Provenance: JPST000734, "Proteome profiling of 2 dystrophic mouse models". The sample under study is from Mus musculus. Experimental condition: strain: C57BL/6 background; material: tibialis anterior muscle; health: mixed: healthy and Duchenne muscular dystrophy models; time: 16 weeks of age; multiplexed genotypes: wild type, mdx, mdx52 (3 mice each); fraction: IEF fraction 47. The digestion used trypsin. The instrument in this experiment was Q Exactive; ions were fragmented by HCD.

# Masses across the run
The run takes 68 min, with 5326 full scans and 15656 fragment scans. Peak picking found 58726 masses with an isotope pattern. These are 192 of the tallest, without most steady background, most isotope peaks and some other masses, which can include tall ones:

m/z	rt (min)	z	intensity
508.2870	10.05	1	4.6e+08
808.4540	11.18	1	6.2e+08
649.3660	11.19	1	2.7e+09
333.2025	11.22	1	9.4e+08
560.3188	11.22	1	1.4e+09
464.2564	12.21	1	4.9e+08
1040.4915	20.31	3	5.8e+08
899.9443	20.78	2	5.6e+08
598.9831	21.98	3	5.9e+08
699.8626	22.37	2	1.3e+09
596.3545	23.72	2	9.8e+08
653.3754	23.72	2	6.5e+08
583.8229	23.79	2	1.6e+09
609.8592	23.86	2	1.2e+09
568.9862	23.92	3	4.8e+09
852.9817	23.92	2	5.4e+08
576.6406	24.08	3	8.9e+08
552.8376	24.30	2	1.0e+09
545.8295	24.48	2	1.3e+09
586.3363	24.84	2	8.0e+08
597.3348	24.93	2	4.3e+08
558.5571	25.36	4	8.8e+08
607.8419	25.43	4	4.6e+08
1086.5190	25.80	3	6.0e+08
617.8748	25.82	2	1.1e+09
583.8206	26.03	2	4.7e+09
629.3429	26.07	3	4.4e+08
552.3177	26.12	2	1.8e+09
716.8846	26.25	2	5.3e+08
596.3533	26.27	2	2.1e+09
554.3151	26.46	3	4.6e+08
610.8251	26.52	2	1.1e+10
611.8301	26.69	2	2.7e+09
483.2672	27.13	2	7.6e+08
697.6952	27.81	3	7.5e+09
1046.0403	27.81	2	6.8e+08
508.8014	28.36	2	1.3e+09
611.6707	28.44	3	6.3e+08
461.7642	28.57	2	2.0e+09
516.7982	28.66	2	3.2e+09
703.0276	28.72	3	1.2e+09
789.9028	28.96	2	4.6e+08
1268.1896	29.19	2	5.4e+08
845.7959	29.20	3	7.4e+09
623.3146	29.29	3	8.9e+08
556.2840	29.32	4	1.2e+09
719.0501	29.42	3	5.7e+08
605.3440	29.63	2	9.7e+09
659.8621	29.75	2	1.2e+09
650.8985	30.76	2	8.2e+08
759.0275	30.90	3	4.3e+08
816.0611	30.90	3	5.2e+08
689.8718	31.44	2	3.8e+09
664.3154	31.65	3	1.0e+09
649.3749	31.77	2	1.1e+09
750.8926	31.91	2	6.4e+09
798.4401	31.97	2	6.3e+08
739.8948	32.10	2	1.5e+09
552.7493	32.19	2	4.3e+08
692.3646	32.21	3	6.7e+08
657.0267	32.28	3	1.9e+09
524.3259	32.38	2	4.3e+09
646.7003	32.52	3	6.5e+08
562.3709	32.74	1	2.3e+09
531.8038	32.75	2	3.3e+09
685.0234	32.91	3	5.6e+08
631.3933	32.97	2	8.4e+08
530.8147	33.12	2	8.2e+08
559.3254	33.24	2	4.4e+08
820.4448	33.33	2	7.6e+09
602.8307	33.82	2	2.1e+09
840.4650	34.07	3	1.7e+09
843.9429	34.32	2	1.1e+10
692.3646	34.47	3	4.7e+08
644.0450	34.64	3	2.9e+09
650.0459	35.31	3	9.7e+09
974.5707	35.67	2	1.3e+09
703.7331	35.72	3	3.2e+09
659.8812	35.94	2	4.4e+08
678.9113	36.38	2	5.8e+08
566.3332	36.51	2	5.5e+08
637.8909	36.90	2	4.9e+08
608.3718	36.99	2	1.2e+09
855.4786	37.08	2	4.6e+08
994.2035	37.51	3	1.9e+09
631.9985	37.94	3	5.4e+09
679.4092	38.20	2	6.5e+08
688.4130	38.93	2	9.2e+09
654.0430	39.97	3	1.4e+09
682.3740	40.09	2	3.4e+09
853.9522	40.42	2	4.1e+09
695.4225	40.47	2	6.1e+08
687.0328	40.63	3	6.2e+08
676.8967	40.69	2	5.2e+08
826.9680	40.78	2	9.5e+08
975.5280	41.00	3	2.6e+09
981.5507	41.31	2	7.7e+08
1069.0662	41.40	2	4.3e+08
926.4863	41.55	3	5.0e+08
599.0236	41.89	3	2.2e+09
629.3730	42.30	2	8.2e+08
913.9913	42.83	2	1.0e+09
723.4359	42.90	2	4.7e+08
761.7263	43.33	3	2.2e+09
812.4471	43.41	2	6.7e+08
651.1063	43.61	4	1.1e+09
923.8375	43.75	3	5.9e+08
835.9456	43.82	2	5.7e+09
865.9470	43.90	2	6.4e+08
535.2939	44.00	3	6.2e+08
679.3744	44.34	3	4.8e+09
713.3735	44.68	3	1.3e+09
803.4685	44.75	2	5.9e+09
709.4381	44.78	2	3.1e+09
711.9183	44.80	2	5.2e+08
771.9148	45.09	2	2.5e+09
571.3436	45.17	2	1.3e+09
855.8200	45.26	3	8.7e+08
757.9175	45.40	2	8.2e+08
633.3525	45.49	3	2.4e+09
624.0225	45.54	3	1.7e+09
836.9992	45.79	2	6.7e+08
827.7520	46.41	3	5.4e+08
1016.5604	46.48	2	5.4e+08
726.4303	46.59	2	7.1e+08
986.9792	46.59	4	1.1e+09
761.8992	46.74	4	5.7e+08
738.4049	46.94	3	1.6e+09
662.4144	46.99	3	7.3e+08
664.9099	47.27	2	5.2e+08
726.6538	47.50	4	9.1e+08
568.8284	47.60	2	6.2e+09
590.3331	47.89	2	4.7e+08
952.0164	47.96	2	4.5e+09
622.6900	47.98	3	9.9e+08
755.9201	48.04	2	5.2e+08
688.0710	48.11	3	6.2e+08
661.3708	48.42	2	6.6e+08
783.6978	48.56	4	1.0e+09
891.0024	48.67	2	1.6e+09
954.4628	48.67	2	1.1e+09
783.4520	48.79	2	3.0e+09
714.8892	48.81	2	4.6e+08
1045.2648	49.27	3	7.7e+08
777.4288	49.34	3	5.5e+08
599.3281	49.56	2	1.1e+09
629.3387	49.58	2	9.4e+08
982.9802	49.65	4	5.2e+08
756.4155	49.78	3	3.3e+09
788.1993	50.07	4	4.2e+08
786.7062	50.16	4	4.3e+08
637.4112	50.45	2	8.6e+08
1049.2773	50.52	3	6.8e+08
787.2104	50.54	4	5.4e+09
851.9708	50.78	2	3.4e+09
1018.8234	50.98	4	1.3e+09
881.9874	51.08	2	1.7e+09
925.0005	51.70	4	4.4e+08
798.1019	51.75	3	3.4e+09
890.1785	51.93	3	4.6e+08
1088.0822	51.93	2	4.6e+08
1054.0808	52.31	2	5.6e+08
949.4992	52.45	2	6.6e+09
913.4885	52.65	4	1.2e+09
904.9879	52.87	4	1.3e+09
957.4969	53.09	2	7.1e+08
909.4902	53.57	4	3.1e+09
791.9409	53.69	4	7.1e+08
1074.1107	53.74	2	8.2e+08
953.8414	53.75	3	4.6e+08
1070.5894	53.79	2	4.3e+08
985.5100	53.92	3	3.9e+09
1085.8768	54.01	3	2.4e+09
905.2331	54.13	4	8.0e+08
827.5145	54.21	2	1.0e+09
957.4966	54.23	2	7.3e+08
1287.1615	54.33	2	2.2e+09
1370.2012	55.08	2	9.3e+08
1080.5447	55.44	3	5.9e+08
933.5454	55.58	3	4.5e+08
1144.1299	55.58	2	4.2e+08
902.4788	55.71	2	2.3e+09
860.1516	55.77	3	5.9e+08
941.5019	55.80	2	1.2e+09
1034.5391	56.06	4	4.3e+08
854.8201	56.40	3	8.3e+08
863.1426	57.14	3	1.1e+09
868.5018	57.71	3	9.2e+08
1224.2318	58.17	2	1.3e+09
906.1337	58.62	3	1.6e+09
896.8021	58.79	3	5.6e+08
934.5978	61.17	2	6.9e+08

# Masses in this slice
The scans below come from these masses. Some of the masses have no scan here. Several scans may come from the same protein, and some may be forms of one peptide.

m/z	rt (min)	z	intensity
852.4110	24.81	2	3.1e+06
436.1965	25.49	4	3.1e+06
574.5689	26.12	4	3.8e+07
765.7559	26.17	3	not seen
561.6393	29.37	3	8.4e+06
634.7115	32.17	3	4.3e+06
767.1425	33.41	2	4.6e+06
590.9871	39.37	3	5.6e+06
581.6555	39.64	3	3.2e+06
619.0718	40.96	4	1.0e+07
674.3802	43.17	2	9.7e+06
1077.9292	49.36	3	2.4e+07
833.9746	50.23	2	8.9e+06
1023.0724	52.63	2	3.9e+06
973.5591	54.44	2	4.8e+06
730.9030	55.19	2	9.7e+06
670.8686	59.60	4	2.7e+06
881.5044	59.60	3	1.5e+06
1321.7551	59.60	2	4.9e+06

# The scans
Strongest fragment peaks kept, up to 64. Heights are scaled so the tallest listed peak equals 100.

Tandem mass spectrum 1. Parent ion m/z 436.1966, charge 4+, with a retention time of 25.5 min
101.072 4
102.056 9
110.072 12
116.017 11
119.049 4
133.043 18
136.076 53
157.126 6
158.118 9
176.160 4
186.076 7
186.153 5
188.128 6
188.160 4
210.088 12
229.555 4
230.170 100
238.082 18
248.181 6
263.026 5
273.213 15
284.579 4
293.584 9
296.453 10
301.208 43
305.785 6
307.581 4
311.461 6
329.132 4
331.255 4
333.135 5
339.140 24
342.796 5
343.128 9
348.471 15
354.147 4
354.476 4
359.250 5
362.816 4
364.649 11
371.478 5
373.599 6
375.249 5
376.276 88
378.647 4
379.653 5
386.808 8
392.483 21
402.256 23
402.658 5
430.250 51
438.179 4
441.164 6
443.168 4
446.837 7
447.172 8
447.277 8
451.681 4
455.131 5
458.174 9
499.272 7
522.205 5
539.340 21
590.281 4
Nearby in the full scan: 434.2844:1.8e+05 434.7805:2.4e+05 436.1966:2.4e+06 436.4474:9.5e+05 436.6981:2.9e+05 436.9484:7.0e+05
Call: [TMT6plex]-AEC[Carbamidomethyl]SAEQC[Carbamidomethyl]YK[TMT6plex], carrying a calcium ion in place of two protons (+37.947 Da) at an undetermined site
Probability correct: 90%
Protein: NADP-dependent malic enzyme (Me1, P06801)
Annotated peaks: imm(Q) 101.072, imm(E) 102.056, imm(C(cam)) 133.043, imm(Y) 136.076, tag ion 230.170, a1 273.213, b1 301.208, y1-NH3 359.250, y1 376.276, a2 402.256, b2 430.250, y2 539.340, b3 590.281

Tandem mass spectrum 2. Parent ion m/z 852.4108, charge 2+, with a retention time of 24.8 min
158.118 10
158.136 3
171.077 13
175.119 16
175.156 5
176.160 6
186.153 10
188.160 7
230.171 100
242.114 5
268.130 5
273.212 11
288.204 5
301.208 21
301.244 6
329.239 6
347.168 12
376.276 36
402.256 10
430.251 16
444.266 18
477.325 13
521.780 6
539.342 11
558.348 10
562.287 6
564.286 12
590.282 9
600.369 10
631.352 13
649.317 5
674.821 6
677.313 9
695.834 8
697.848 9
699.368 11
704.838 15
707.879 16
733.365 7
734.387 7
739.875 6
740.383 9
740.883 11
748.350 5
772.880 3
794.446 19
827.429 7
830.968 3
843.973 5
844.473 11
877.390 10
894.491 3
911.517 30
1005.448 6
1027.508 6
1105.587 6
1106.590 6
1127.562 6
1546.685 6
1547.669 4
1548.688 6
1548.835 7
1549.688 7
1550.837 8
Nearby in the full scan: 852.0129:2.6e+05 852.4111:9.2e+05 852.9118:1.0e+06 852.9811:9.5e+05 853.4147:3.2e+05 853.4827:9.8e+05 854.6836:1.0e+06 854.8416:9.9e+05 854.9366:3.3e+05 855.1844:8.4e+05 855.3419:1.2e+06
Relative to scan 1, the neutral mass is about 37.95 Da lighter. The peaks in common include that scan's b1, b2, b3, y1 and y2.
Call: [TMT6plex]-AEC[Carbamidomethyl]SAEQC[Carbamidomethyl]YK[TMT6plex]
Probability correct: 99%
Protein: NADP-dependent malic enzyme (Me1, P06801)
Annotated peaks: tag ion 230.171, a1 273.212, b1 301.208, y1 376.276, a2 402.256, b2 430.251, y2 539.342, a3 562.287, b3 590.282, a4 649.317, b4 677.313, y3 699.368, b5 748.350, y4 827.429, b6 877.390, b7 1005.448, y6 1027.508

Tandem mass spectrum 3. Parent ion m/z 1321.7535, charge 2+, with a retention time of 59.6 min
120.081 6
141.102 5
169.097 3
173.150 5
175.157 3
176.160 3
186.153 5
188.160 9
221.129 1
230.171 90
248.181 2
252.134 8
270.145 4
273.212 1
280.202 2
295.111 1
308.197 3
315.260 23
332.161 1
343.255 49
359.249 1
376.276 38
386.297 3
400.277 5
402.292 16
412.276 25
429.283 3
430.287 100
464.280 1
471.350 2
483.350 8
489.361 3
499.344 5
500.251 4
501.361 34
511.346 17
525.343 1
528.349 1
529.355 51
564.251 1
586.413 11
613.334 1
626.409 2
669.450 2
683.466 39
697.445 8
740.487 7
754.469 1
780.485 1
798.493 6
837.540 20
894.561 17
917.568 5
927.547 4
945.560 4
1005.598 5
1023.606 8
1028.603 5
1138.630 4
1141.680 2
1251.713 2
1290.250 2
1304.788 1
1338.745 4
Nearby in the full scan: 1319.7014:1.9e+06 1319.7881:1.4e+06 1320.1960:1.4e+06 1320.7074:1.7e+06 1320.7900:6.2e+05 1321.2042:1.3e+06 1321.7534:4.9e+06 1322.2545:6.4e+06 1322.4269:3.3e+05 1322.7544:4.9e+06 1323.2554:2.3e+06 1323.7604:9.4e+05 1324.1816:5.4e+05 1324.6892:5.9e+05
Call: [TMT6plex]-LSVPATFM[Oxidation]LVSLDEGPGPPIK[TMT6plex]
Probability correct: 99%
Protein: Ubiquitin carboxyl-terminal hydrolase 9X (Usp9x, P70398)
Annotated peaks: imm(F) 120.081, internal PA-CO 141.102, internal PA 169.097, tag ion 230.171, internal PGP 252.134, internal PAT 270.145, internal FM[Oxidation] 295.111, internal PPI 308.197, a1 315.260, b1 343.255, y1-NH3 359.249, y1 376.276, a2 402.292, b2-H2O 412.276, b2 430.287, y2-H2O 471.350, y2 489.361, a3 501.361, b3-H2O 511.346, b3 529.355, internal PATFM[Oxidation] 564.251, y3 586.413, b4 626.409, a5 669.450, y4 683.466, b5 697.445, y5 740.487, b6-H2O 780.485, b6 798.493, y6 837.540, y7 894.561, a7 917.568, b7-H2O 927.547, b7 945.560, y8-H2O 1005.598, y8 1023.606, b8-CH4SO 1028.603, y9 1138.630, b9-CH4SO 1141.680, y10 1251.713, y11 1338.745

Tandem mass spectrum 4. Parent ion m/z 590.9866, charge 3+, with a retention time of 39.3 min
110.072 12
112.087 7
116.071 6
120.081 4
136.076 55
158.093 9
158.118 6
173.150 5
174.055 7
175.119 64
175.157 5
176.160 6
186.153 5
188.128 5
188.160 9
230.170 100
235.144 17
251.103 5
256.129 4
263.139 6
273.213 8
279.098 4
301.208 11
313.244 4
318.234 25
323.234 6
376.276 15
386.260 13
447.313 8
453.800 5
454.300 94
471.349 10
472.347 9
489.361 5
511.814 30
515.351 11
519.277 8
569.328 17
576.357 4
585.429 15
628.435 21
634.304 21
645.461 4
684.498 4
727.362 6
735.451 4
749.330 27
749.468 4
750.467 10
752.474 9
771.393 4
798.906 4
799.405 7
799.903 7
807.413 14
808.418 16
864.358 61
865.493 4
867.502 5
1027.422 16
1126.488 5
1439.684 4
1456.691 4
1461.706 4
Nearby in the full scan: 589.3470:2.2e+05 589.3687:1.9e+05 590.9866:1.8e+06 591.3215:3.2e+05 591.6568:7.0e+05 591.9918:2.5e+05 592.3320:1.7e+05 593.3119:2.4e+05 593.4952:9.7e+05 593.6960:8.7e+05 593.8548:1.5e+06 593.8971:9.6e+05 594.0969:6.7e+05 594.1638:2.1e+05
Call: [TMT6plex]-AW[Dioxidation]DDDYVLK[TMT6plex]R
Probability correct: 90%
Protein: E3 ubiquitin-protein ligase HECTD1 (Hectd1, Q69ZR2)
Annotated peaks: imm(R-NH3) 112.087, imm(Y) 136.076, y1-NH3 158.093, y1 175.119, tag ion 230.170, internal YV-CO 235.144, internal DY-CO 251.103, internal YV 263.139, a1 273.213, internal DY 279.098, b1 301.208, y3^2 323.234, y5^2 454.300, internal LK[TMT6plex] 471.349, y6^2 511.814, y2-NH3 515.351, b2 519.277, y7^2 569.328, y3-NH3 628.435, b3 634.304, y3 645.461, y9-NH3^2 727.362, b4 749.330, b5 864.358, b6 1027.422, b7 1126.488

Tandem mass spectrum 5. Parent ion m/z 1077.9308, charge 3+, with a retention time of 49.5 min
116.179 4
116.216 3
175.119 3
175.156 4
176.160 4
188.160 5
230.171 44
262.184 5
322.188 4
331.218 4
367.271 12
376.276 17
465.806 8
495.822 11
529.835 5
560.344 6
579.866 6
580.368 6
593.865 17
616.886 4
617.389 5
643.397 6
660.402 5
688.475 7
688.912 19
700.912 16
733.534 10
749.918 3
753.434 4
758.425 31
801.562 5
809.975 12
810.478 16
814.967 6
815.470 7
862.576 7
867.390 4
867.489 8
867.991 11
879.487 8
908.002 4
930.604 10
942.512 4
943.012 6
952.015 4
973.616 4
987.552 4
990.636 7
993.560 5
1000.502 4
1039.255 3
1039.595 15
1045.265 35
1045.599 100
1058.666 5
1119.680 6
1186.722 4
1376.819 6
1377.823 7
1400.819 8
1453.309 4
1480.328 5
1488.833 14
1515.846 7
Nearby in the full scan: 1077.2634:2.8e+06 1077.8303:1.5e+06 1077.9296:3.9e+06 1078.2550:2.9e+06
Call: [TMT6plex]-RLAEAEM[Oxidation]HVHHLESLLEQK[TMT6plex]EK[TMT6plex] with an M+1 precursor
Probability correct: 45%
Protein: ELKS/Rab6-interacting/CAST family member 1 (Erc1, Q99MI1), if the peptide is right
Annotated peaks: tag ion 230.171, y1 376.276, y4^2 495.822, y5^2 560.344, y6^2 616.886, y6^2 isotope 617.389, y3 862.576, y4-NH3 973.616, y4 990.636, y5 1119.680

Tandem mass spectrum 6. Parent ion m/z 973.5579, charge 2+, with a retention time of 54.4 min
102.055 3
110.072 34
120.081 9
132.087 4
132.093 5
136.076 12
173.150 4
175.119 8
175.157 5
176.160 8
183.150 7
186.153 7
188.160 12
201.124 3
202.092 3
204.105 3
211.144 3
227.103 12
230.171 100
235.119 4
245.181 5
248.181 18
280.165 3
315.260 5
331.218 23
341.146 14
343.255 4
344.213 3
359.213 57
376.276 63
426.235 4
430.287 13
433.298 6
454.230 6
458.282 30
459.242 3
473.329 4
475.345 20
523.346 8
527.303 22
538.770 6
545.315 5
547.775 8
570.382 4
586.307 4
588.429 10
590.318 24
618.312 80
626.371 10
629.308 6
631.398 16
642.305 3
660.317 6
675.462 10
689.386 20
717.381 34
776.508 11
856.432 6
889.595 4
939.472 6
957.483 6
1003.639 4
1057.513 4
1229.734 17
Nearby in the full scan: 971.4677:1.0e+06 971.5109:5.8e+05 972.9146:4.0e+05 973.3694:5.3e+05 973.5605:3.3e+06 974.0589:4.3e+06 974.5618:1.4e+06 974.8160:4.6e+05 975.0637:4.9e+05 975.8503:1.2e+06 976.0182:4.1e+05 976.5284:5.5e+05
Call: [TMT6plex]-EVC[Carbamidomethyl]VPENITSLVK[TMT6plex]
Probability correct: 99%
Protein: ABC-type organic anion transporter ABCA8B (Abca8b, Q8K440)
Annotated peaks: imm(E) 102.055, internal SL 201.124, internal PE 227.103, tag ion 230.171, a1 331.218, internal PEN 341.146, b1 359.213, y1 376.276, a2 430.287, internal PENI 454.230, b2 458.282, y2 475.345, y3 588.429, a3 590.318, b3 618.312, internal PENITS 642.305, y4 675.462, a4 689.386, b4 717.381, y5 776.508, y6 889.595, y7 1003.639, b7 1057.513, y9 1229.734

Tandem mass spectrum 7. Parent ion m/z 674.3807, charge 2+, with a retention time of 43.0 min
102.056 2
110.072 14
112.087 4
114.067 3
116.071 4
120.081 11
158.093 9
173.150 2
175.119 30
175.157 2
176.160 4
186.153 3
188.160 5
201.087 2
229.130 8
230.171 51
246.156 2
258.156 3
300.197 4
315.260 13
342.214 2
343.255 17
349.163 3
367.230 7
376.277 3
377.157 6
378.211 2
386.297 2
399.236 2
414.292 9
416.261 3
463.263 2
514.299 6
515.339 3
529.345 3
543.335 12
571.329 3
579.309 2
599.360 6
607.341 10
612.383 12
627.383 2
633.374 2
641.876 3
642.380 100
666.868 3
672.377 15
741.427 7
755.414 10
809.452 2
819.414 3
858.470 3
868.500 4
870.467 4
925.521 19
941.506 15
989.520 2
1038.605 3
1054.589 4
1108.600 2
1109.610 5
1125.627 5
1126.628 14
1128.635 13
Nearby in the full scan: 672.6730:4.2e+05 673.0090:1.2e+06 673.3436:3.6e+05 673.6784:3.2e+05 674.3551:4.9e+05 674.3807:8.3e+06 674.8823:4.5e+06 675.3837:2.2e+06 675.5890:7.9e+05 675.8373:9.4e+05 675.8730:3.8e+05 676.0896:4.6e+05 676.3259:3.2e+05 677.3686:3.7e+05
Call: [TMT6plex]-LAEEM[Oxidation]LGLAR
Probability correct: 99%
Protein: Vesicle transport protein USE1 (Use1, Q9CQ56)
Annotated peaks: imm(E) 102.056, imm(R-NH3) 112.087, y1-NH3 158.093, y1 175.119, y2-NH3 229.130, tag ion 230.171, y2 246.156, a1 315.260, y3-NH3 342.214, b1 343.255, a2 386.297, y4-NH3 399.236, b2 414.292, y4 416.261, a3 515.339, y5 529.345, b3 543.335, y6-CH4SO 612.383, p-CH4SO^2 642.380, b4 672.377, y7-CH4SO 741.427, b5-CH4SO 755.414, b5 819.414, b6-CH4SO 868.500, y8-CH4SO 870.467, b7-CH4SO 925.521, y9-CH4SO 941.506, b7 989.520, b8-CH4SO 1038.605

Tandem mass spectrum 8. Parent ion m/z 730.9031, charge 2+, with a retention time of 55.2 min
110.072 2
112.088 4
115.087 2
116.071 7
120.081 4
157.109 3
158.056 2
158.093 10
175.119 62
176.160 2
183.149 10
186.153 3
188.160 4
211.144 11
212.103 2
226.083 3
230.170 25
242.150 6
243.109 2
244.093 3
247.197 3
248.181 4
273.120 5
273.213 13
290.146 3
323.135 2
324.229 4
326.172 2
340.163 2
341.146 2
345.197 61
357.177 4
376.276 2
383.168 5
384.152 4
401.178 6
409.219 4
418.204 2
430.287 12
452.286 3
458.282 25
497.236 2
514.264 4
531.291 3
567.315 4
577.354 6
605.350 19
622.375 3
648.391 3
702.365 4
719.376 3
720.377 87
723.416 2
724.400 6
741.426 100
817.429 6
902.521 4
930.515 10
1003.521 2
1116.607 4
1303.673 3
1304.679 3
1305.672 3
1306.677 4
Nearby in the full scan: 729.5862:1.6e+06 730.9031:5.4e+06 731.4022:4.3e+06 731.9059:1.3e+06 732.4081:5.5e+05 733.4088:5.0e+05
Call: [TMT6plex]-DLFDPIIQDR
Probability correct: 99%
Protein: Creatine kinase M-type (Ckm, P07310)
Annotated peaks: imm(R-NH3) 112.088, imm(F) 120.081, y1-H2O 157.109, y1-NH3 158.093, y1 175.119, internal PI-CO 183.149, internal PI 211.144, tag ion 230.170, internal IQ 242.150, internal QD 244.093, y2-NH3 273.120, y2 290.146, internal PII 324.229, internal DPI 326.172, b1 345.197, internal IQD 357.177, y3-NH3 401.178, y3 418.204, a2 430.287, internal PIIQ 452.286, b2 458.282, y4-NH3 514.264, y4 531.291, internal PIIQD 567.315, a3 577.354, b3 605.350, b4-H2O 702.365, b4 720.377, y6-H2O 723.416, y6-NH3 724.400, y6 741.426, b5 817.429, a6 902.521, b6 930.515, y8 1003.521, y9 1116.607

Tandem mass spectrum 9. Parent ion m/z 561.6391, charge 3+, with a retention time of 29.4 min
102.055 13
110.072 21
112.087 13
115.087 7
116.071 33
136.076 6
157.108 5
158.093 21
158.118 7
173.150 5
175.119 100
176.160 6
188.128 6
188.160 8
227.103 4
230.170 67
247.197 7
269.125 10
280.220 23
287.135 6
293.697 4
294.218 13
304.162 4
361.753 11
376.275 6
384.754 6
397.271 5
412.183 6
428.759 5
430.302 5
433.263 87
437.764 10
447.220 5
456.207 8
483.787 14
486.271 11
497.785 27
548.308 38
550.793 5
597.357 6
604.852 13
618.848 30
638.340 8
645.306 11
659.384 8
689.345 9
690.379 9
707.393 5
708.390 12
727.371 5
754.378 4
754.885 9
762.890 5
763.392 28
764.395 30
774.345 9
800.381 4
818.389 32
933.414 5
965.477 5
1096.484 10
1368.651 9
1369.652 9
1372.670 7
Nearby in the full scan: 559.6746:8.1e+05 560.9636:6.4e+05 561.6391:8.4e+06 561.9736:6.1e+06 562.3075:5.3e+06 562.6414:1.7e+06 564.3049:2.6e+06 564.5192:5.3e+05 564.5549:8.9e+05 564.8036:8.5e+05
Call: [TMT6plex]-K[TMT6plex]YDEELE[Methyl]ER
Probability correct: 90%
Protein: Transgelin (Tagln, P37804)
Annotated peaks: imm(E) 102.055, imm(R-NH3) 112.087, imm(Y) 136.076, y1-H2O 157.108, y1-NH3 158.093, y1 175.119, tag ion 230.170, y2-NH3 287.135, b1^2 294.218, y2 304.162, b3^2 433.263, y3 447.220, b4^2 497.785, b6^2 618.848, y5 689.345, b7^2 690.379, y6-H2O 800.381, y6 818.389, y7 933.414, y8 1096.484

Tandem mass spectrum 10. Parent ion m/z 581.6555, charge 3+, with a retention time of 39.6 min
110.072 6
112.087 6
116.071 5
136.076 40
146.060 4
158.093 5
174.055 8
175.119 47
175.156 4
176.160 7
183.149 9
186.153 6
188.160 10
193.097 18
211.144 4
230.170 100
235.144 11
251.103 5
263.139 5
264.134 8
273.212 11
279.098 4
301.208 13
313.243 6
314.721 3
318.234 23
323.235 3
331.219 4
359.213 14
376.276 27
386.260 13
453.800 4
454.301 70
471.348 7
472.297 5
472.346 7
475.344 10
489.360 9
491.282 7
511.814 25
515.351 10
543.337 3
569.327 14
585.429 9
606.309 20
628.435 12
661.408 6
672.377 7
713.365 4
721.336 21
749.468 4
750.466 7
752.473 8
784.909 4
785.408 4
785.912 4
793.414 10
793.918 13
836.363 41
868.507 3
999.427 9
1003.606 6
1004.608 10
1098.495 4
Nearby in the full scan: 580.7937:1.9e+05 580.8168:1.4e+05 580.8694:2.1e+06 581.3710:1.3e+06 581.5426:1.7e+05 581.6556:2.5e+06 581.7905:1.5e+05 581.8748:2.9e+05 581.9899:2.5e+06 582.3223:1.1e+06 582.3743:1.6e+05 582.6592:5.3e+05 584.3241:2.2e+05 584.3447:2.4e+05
Relative to scan 4, this peptide measures about 27.99 Da lighter. Shared peaks include scan 4's b1, y1, y3^2, y5^2, y6^2 and y7^2. Moved by the same mass: that scan's b2 to 491.282, b3 to 606.309, b4 to 721.336, b5 to 836.363, b6 to 999.427.
Call: [TMT6plex]-AW[Trp->Kynurenin]DDDYVLK[TMT6plex]R
Probability correct: 90%
Protein: E3 ubiquitin-protein ligase HECTD1 (Hectd1, Q69ZR2)
Annotated peaks: imm(R-NH3) 112.087, imm(Y) 136.076, y1-NH3 158.093, y1 175.119, tag ion 230.170, internal YV-CO 235.144, internal DY-CO 251.103, internal YV 263.139, a1 273.212, internal DY 279.098, b1 301.208, y3-NH3^2 314.721, y3^2 323.235, y5^2 454.301, internal LK[TMT6plex] 471.348, b2 491.282, y6^2 511.814, y2-NH3 515.351, y7^2 569.327, b3 606.309, y3-NH3 628.435, y9-NH3^2 713.365, b4 721.336, b5 836.363, b6 999.427, y6-H2O 1004.608, b7 1098.495

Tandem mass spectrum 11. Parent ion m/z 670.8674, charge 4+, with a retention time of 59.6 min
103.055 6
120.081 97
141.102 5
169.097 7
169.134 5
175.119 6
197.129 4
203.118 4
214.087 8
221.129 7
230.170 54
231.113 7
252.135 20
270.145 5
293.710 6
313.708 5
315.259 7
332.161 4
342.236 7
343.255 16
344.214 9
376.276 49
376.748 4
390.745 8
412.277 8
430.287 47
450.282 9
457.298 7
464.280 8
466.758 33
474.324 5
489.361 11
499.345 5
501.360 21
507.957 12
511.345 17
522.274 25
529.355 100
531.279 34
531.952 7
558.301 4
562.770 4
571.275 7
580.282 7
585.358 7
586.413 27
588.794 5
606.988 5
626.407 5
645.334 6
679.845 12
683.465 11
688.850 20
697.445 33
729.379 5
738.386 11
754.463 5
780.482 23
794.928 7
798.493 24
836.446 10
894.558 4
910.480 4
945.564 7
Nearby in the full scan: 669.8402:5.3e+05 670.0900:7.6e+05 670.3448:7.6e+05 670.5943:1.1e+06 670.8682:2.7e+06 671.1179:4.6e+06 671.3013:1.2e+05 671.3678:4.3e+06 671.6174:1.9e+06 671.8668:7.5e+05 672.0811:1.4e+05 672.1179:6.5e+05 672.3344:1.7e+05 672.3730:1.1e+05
Against scan 3, the neutral mass is about 37.95 Da heavier. Recurring here: that scan's b5, b6, b7, y1, y2, y3, y4 and y7.
Call: [TMT6plex]-LSVPATFM[Oxidation]LVSLDEGPGPPIK[TMT6plex] and a potassium ion in place of a proton (+37.956 Da), position not fixed by the fragments
Probability correct: 85%
Other contenders: [TMT6plex]-LSVPATFMLVSLDEGP[Oxidation]GPPIK[TMT6plex] with a potassium ion in place of a proton (+37.956 Da); the site is not settled 5%
Too few site-determining ions to place the modification firmly.
Protein: Ubiquitin carboxyl-terminal hydrolase 9X (Usp9x, P70398)
Annotated peaks under the best match: imm(F) 120.081, internal PA-CO 141.102, internal PA 169.097, internal VP-CO 169.134, internal VP 197.129, tag ion 230.170, internal PGP 252.135, internal PAT 270.145, y3^2 293.710, a1 315.259, y4^2 342.236, b1 343.255, y1 376.276, b2-H2O 412.277, b2 430.287, y2 489.361, a3 501.360, b3-H2O 511.345, y8-H2O^2 522.274, b3 529.355, y8^2 531.279, y9-NH3^2 580.282, y3 586.413, y9^2 588.794, b4 626.407, y10^2 645.334, y11-H2O^2 679.845, y4 683.465, y11^2 688.850, b5 697.445, y12-H2O^2 729.379, y12^2 738.386, b6-H2O 780.482, y13^2 794.928, b6 798.493, y7 894.558, b7 945.564

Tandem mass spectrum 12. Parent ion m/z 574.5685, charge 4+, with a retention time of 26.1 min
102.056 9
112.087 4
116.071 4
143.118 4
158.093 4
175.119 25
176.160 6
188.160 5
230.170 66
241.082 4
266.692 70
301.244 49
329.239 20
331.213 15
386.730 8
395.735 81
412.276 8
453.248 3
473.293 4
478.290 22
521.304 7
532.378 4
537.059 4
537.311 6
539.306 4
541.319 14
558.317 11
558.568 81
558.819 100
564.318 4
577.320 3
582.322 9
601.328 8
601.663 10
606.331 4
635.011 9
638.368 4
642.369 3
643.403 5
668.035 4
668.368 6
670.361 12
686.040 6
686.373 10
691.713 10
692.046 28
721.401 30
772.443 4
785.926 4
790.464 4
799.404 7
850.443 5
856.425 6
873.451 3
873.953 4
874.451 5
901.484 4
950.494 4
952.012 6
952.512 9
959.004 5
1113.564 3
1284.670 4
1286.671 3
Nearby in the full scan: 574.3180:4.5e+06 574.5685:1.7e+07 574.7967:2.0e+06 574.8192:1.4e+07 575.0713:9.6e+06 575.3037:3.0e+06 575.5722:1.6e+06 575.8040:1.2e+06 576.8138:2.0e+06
Call: [TMT6plex]-VM[Oxidation]EEEGLK[TMT6plex]DEEK[TMT6plex]R
Probability correct: 99%
Protein: Serine/threonine-protein kinase 38 (Stk38, Q91VJ4)
Annotated peaks: imm(E) 102.056, imm(R-NH3) 112.087, y1-NH3 158.093, y1 175.119, tag ion 230.170, y2^2 266.692, a1 301.244, b1 329.239, y3^2 331.213, y4-H2O^2 386.730, y4^2 395.735, b2-CH4SO 412.276, y5^2 453.248, y8^3 478.290, y9^3 521.304, y2 532.378, b3-CH4SO 541.319, p-CH4SO^4 558.568, p-CH4SO^4 isotope 558.819, y10^3 564.318, a3 577.320, internal GLK[TMT6plex]D 643.403, b4-CH4SO 670.361, y4 790.464, b5-CH4SO 799.404, b6-CH4SO 856.425, y11-H2O^2 901.484

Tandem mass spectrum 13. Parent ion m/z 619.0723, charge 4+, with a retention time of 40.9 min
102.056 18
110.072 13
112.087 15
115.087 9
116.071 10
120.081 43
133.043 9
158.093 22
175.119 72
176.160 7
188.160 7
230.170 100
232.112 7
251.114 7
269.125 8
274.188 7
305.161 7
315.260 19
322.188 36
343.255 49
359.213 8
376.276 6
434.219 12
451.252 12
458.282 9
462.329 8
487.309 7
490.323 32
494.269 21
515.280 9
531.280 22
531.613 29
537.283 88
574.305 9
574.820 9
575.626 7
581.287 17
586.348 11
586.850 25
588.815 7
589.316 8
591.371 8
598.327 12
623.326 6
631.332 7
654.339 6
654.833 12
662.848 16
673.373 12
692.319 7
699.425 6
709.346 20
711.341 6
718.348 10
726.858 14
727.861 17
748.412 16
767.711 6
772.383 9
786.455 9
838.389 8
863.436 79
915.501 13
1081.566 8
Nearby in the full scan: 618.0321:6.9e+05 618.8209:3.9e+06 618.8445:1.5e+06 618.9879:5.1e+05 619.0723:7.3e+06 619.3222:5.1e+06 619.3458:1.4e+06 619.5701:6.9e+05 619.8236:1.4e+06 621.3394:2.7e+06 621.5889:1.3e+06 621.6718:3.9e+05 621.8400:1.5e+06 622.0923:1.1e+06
Call: [TMT6plex]-LFEEDEREK[TMT6plex]EQFC[Carbamidomethyl]VR with an M+1 precursor
Probability correct: 99%
Protein: PALM2-AKAP2 fusion protein (Pakap, O54931)
Annotated peaks: imm(E) 102.056, imm(R-NH3) 112.087, imm(F) 120.081, imm(C(cam)) 133.043, y1-NH3 158.093, y1 175.119, tag ion 230.170, y2 274.188, a1 315.260, b1 343.255, y3 434.219, a2 462.329, internal EK[TMT6plex] 487.309, b2 490.323, y9^3 494.269, y10^3 537.283, y11^3 575.626, y4 581.287, y7-H2O^2 589.316, a3 591.371, y7^2 598.327, b11^3 631.332, y8-NH3^2 654.339, y8^2 662.848, y5-NH3 692.319, y5 709.346, b4 748.412, y6 838.389, b5 863.436

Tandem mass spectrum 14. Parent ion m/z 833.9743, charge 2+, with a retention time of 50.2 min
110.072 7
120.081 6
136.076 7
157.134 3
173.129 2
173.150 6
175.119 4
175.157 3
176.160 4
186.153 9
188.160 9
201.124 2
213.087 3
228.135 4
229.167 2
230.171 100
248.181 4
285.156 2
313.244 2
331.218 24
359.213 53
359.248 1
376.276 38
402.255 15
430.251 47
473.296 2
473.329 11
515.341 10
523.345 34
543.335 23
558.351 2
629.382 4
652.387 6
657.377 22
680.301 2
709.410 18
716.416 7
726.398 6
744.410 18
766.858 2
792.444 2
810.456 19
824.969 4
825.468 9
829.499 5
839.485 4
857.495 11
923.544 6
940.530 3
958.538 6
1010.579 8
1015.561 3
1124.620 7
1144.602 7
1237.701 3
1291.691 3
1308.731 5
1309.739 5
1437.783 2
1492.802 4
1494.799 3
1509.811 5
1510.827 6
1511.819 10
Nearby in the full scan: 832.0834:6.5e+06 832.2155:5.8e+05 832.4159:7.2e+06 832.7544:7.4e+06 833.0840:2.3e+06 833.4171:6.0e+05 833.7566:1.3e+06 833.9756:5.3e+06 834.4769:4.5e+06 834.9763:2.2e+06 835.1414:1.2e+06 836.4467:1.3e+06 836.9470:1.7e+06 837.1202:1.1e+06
Call: [TMT6plex]-EALNSLTGEFK[TMT6plex]
Probability correct: 99%
Protein: Creatine kinase M-type (Ckm, P07310)
Annotated peaks: imm(F) 120.081, internal SL-CO 173.129, internal SL 201.124, internal LN 228.135, tag ion 230.171, a1 331.218, b1 359.213, y1-NH3 359.248, y1 376.276, a2 402.255, b2 430.251, a3 515.341, y2 523.345, b3 543.335, a4 629.382, y3 652.387, b4 657.377, y4 709.410, a5 716.416, b5-H2O 726.398, b5 744.410, y5-H2O 792.444, y5 810.456, p-H2O^2 824.969, p-NH3^2 825.468, a6 829.499, b6-H2O 839.485, b6 857.495, y6 923.544, b7-H2O 940.530, b7 958.538, y7 1010.579, b8 1015.561, y8 1124.620, b9 1144.602, y9 1237.701, y10 1308.731, y10 isotope 1309.739

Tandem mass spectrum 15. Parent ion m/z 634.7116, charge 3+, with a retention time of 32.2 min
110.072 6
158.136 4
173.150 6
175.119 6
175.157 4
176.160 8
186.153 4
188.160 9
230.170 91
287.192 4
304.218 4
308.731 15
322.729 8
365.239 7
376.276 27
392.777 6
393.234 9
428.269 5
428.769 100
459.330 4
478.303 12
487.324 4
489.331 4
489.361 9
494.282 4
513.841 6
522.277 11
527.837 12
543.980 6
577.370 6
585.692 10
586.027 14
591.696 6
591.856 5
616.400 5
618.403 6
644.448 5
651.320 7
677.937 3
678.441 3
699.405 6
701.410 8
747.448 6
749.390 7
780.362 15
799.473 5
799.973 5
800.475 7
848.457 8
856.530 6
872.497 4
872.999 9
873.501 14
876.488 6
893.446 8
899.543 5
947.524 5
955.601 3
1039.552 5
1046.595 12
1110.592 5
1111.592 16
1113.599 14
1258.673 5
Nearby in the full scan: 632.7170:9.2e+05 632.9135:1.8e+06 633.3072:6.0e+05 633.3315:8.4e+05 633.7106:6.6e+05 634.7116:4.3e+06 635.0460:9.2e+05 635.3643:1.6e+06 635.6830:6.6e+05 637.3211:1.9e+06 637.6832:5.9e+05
Call: [TMT6plex]-GK[TMT6plex]PDVVVK[TMT6plex]EDE
Probability correct: 99%
Protein: Acetyl-CoA acetyltransferase, mitochondrial (Acat1, Q8QZT1)
Annotated peaks: tag ion 230.170, b1 287.192, b2^2 322.729, b4^2 428.769, b5^2 478.303, b6^2 527.837, b7^2 577.370, b2 644.448, y4 749.390, y5 848.457, b4 856.530, y6 947.524, b5 955.601, y7 1046.595, y9 1258.673

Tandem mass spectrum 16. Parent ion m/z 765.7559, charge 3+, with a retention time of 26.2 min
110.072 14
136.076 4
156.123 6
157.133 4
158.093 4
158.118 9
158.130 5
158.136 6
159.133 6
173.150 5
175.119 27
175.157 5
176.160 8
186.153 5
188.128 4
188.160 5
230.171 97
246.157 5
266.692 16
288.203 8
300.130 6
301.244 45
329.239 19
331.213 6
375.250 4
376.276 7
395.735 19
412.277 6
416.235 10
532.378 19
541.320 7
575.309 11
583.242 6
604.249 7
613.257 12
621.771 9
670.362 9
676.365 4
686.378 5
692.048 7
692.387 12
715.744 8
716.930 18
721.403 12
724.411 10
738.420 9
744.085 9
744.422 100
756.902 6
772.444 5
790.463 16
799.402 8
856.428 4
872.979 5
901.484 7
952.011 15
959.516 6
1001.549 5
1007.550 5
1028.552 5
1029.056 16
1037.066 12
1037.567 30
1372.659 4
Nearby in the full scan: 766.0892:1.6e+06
Same neutral mass as scan 12, in a different charge state and at about the same time. Shared peaks include that scan's b1, y1, y2, y2^2, y3^2, y4 and y4^2.
Call: [TMT6plex]-VM[Oxidation]EEEGLK[TMT6plex]DEEK[TMT6plex]R
Probability correct: 99%
Protein: Serine/threonine-protein kinase 38 (Stk38, Q91VJ4)
Annotated peaks: y1-NH3 158.093, y1 175.119, tag ion 230.171, y2^2 266.692, a1 301.244, b1 329.239, y3^2 331.213, y4^2 395.735, b2-CH4SO 412.277, y2 532.378, b3-CH4SO 541.320, b4-CH4SO 670.362, y8^2 716.930, p-CH4SO^3 744.422, y4 790.463, b5-CH4SO 799.402, b6-CH4SO 856.428, y11-H2O^2 901.484

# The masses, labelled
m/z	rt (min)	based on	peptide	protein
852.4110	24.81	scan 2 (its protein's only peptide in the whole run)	[TMT6plex]-AEC[Carbamidomethyl]SAEQC[Carbamidomethyl]YK[TMT6plex]	Me1 (rests on one peptide)
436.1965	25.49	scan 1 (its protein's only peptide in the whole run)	[TMT6plex]-AEC[Carbamidomethyl]SAEQC[Carbamidomethyl]YK[TMT6plex] with a calcium ion in place of two protons (+37.947 Da); the site is not settled	Me1 (rests on one peptide)
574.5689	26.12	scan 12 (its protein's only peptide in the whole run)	[TMT6plex]-VM[Oxidation]EEEGLK[TMT6plex]DEEK[TMT6plex]R	Stk38 (rests on one peptide)
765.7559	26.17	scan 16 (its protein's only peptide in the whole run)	[TMT6plex]-VM[Oxidation]EEEGLK[TMT6plex]DEEK[TMT6plex]R	Stk38 (rests on one peptide)
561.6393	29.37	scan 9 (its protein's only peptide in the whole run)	[TMT6plex]-K[TMT6plex]YDEELE[Methyl]ER	Tagln (rests on one peptide)
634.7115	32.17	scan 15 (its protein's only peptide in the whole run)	[TMT6plex]-GK[TMT6plex]PDVVVK[TMT6plex]EDE	Acat1 (rests on one peptide)
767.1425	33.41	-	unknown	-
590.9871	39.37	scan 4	[TMT6plex]-AW[Dioxidation]DDDYVLK[TMT6plex]R	Hectd1
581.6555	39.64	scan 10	[TMT6plex]-AW[Trp->Kynurenin]DDDYVLK[TMT6plex]R	Hectd1
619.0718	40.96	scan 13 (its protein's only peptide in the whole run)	[TMT6plex]-LFEEDEREK[TMT6plex]EQFC[Carbamidomethyl]VR with an M+1 precursor	Pakap (rests on one peptide)
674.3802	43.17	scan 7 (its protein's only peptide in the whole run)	[TMT6plex]-LAEEM[Oxidation]LGLAR	Use1 (rests on one peptide)
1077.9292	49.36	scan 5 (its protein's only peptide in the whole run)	[TMT6plex]-RLAEAEM[Oxidation]HVHHLESLLEQK[TMT6plex]EK[TMT6plex] with an M+1 precursor (only a guess)	Erc1, if the peptide is right (rests on one peptide)
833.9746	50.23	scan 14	[TMT6plex]-EALNSLTGEFK[TMT6plex]	Ckm
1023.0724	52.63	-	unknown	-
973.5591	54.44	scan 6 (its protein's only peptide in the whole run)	[TMT6plex]-EVC[Carbamidomethyl]VPENITSLVK[TMT6plex]	Abca8b (rests on one peptide)
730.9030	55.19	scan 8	[TMT6plex]-DLFDPIIQDR	Ckm
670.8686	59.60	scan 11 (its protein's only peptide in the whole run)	[TMT6plex]-LSVPATFM[Oxidation]LVSLDEGPGPPIK[TMT6plex] plus a potassium ion in place of a proton (+37.956 Da), site not determined (site uncertain)	Usp9x (rests on one peptide)
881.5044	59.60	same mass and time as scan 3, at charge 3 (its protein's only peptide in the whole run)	[TMT6plex]-LSVPATFM[Oxidation]LVSLDEGPGPPIK[TMT6plex]	Usp9x (rests on one peptide)
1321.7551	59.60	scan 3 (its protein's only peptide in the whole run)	[TMT6plex]-LSVPATFM[Oxidation]LVSLDEGPGPPIK[TMT6plex]	Usp9x (rests on one peptide)

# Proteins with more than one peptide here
- Scans 8 and 14: 2 peptides of Creatine kinase M-type (Ckm, P07310). These scans cover residues 87-96 and 160-170 of its 381 residues.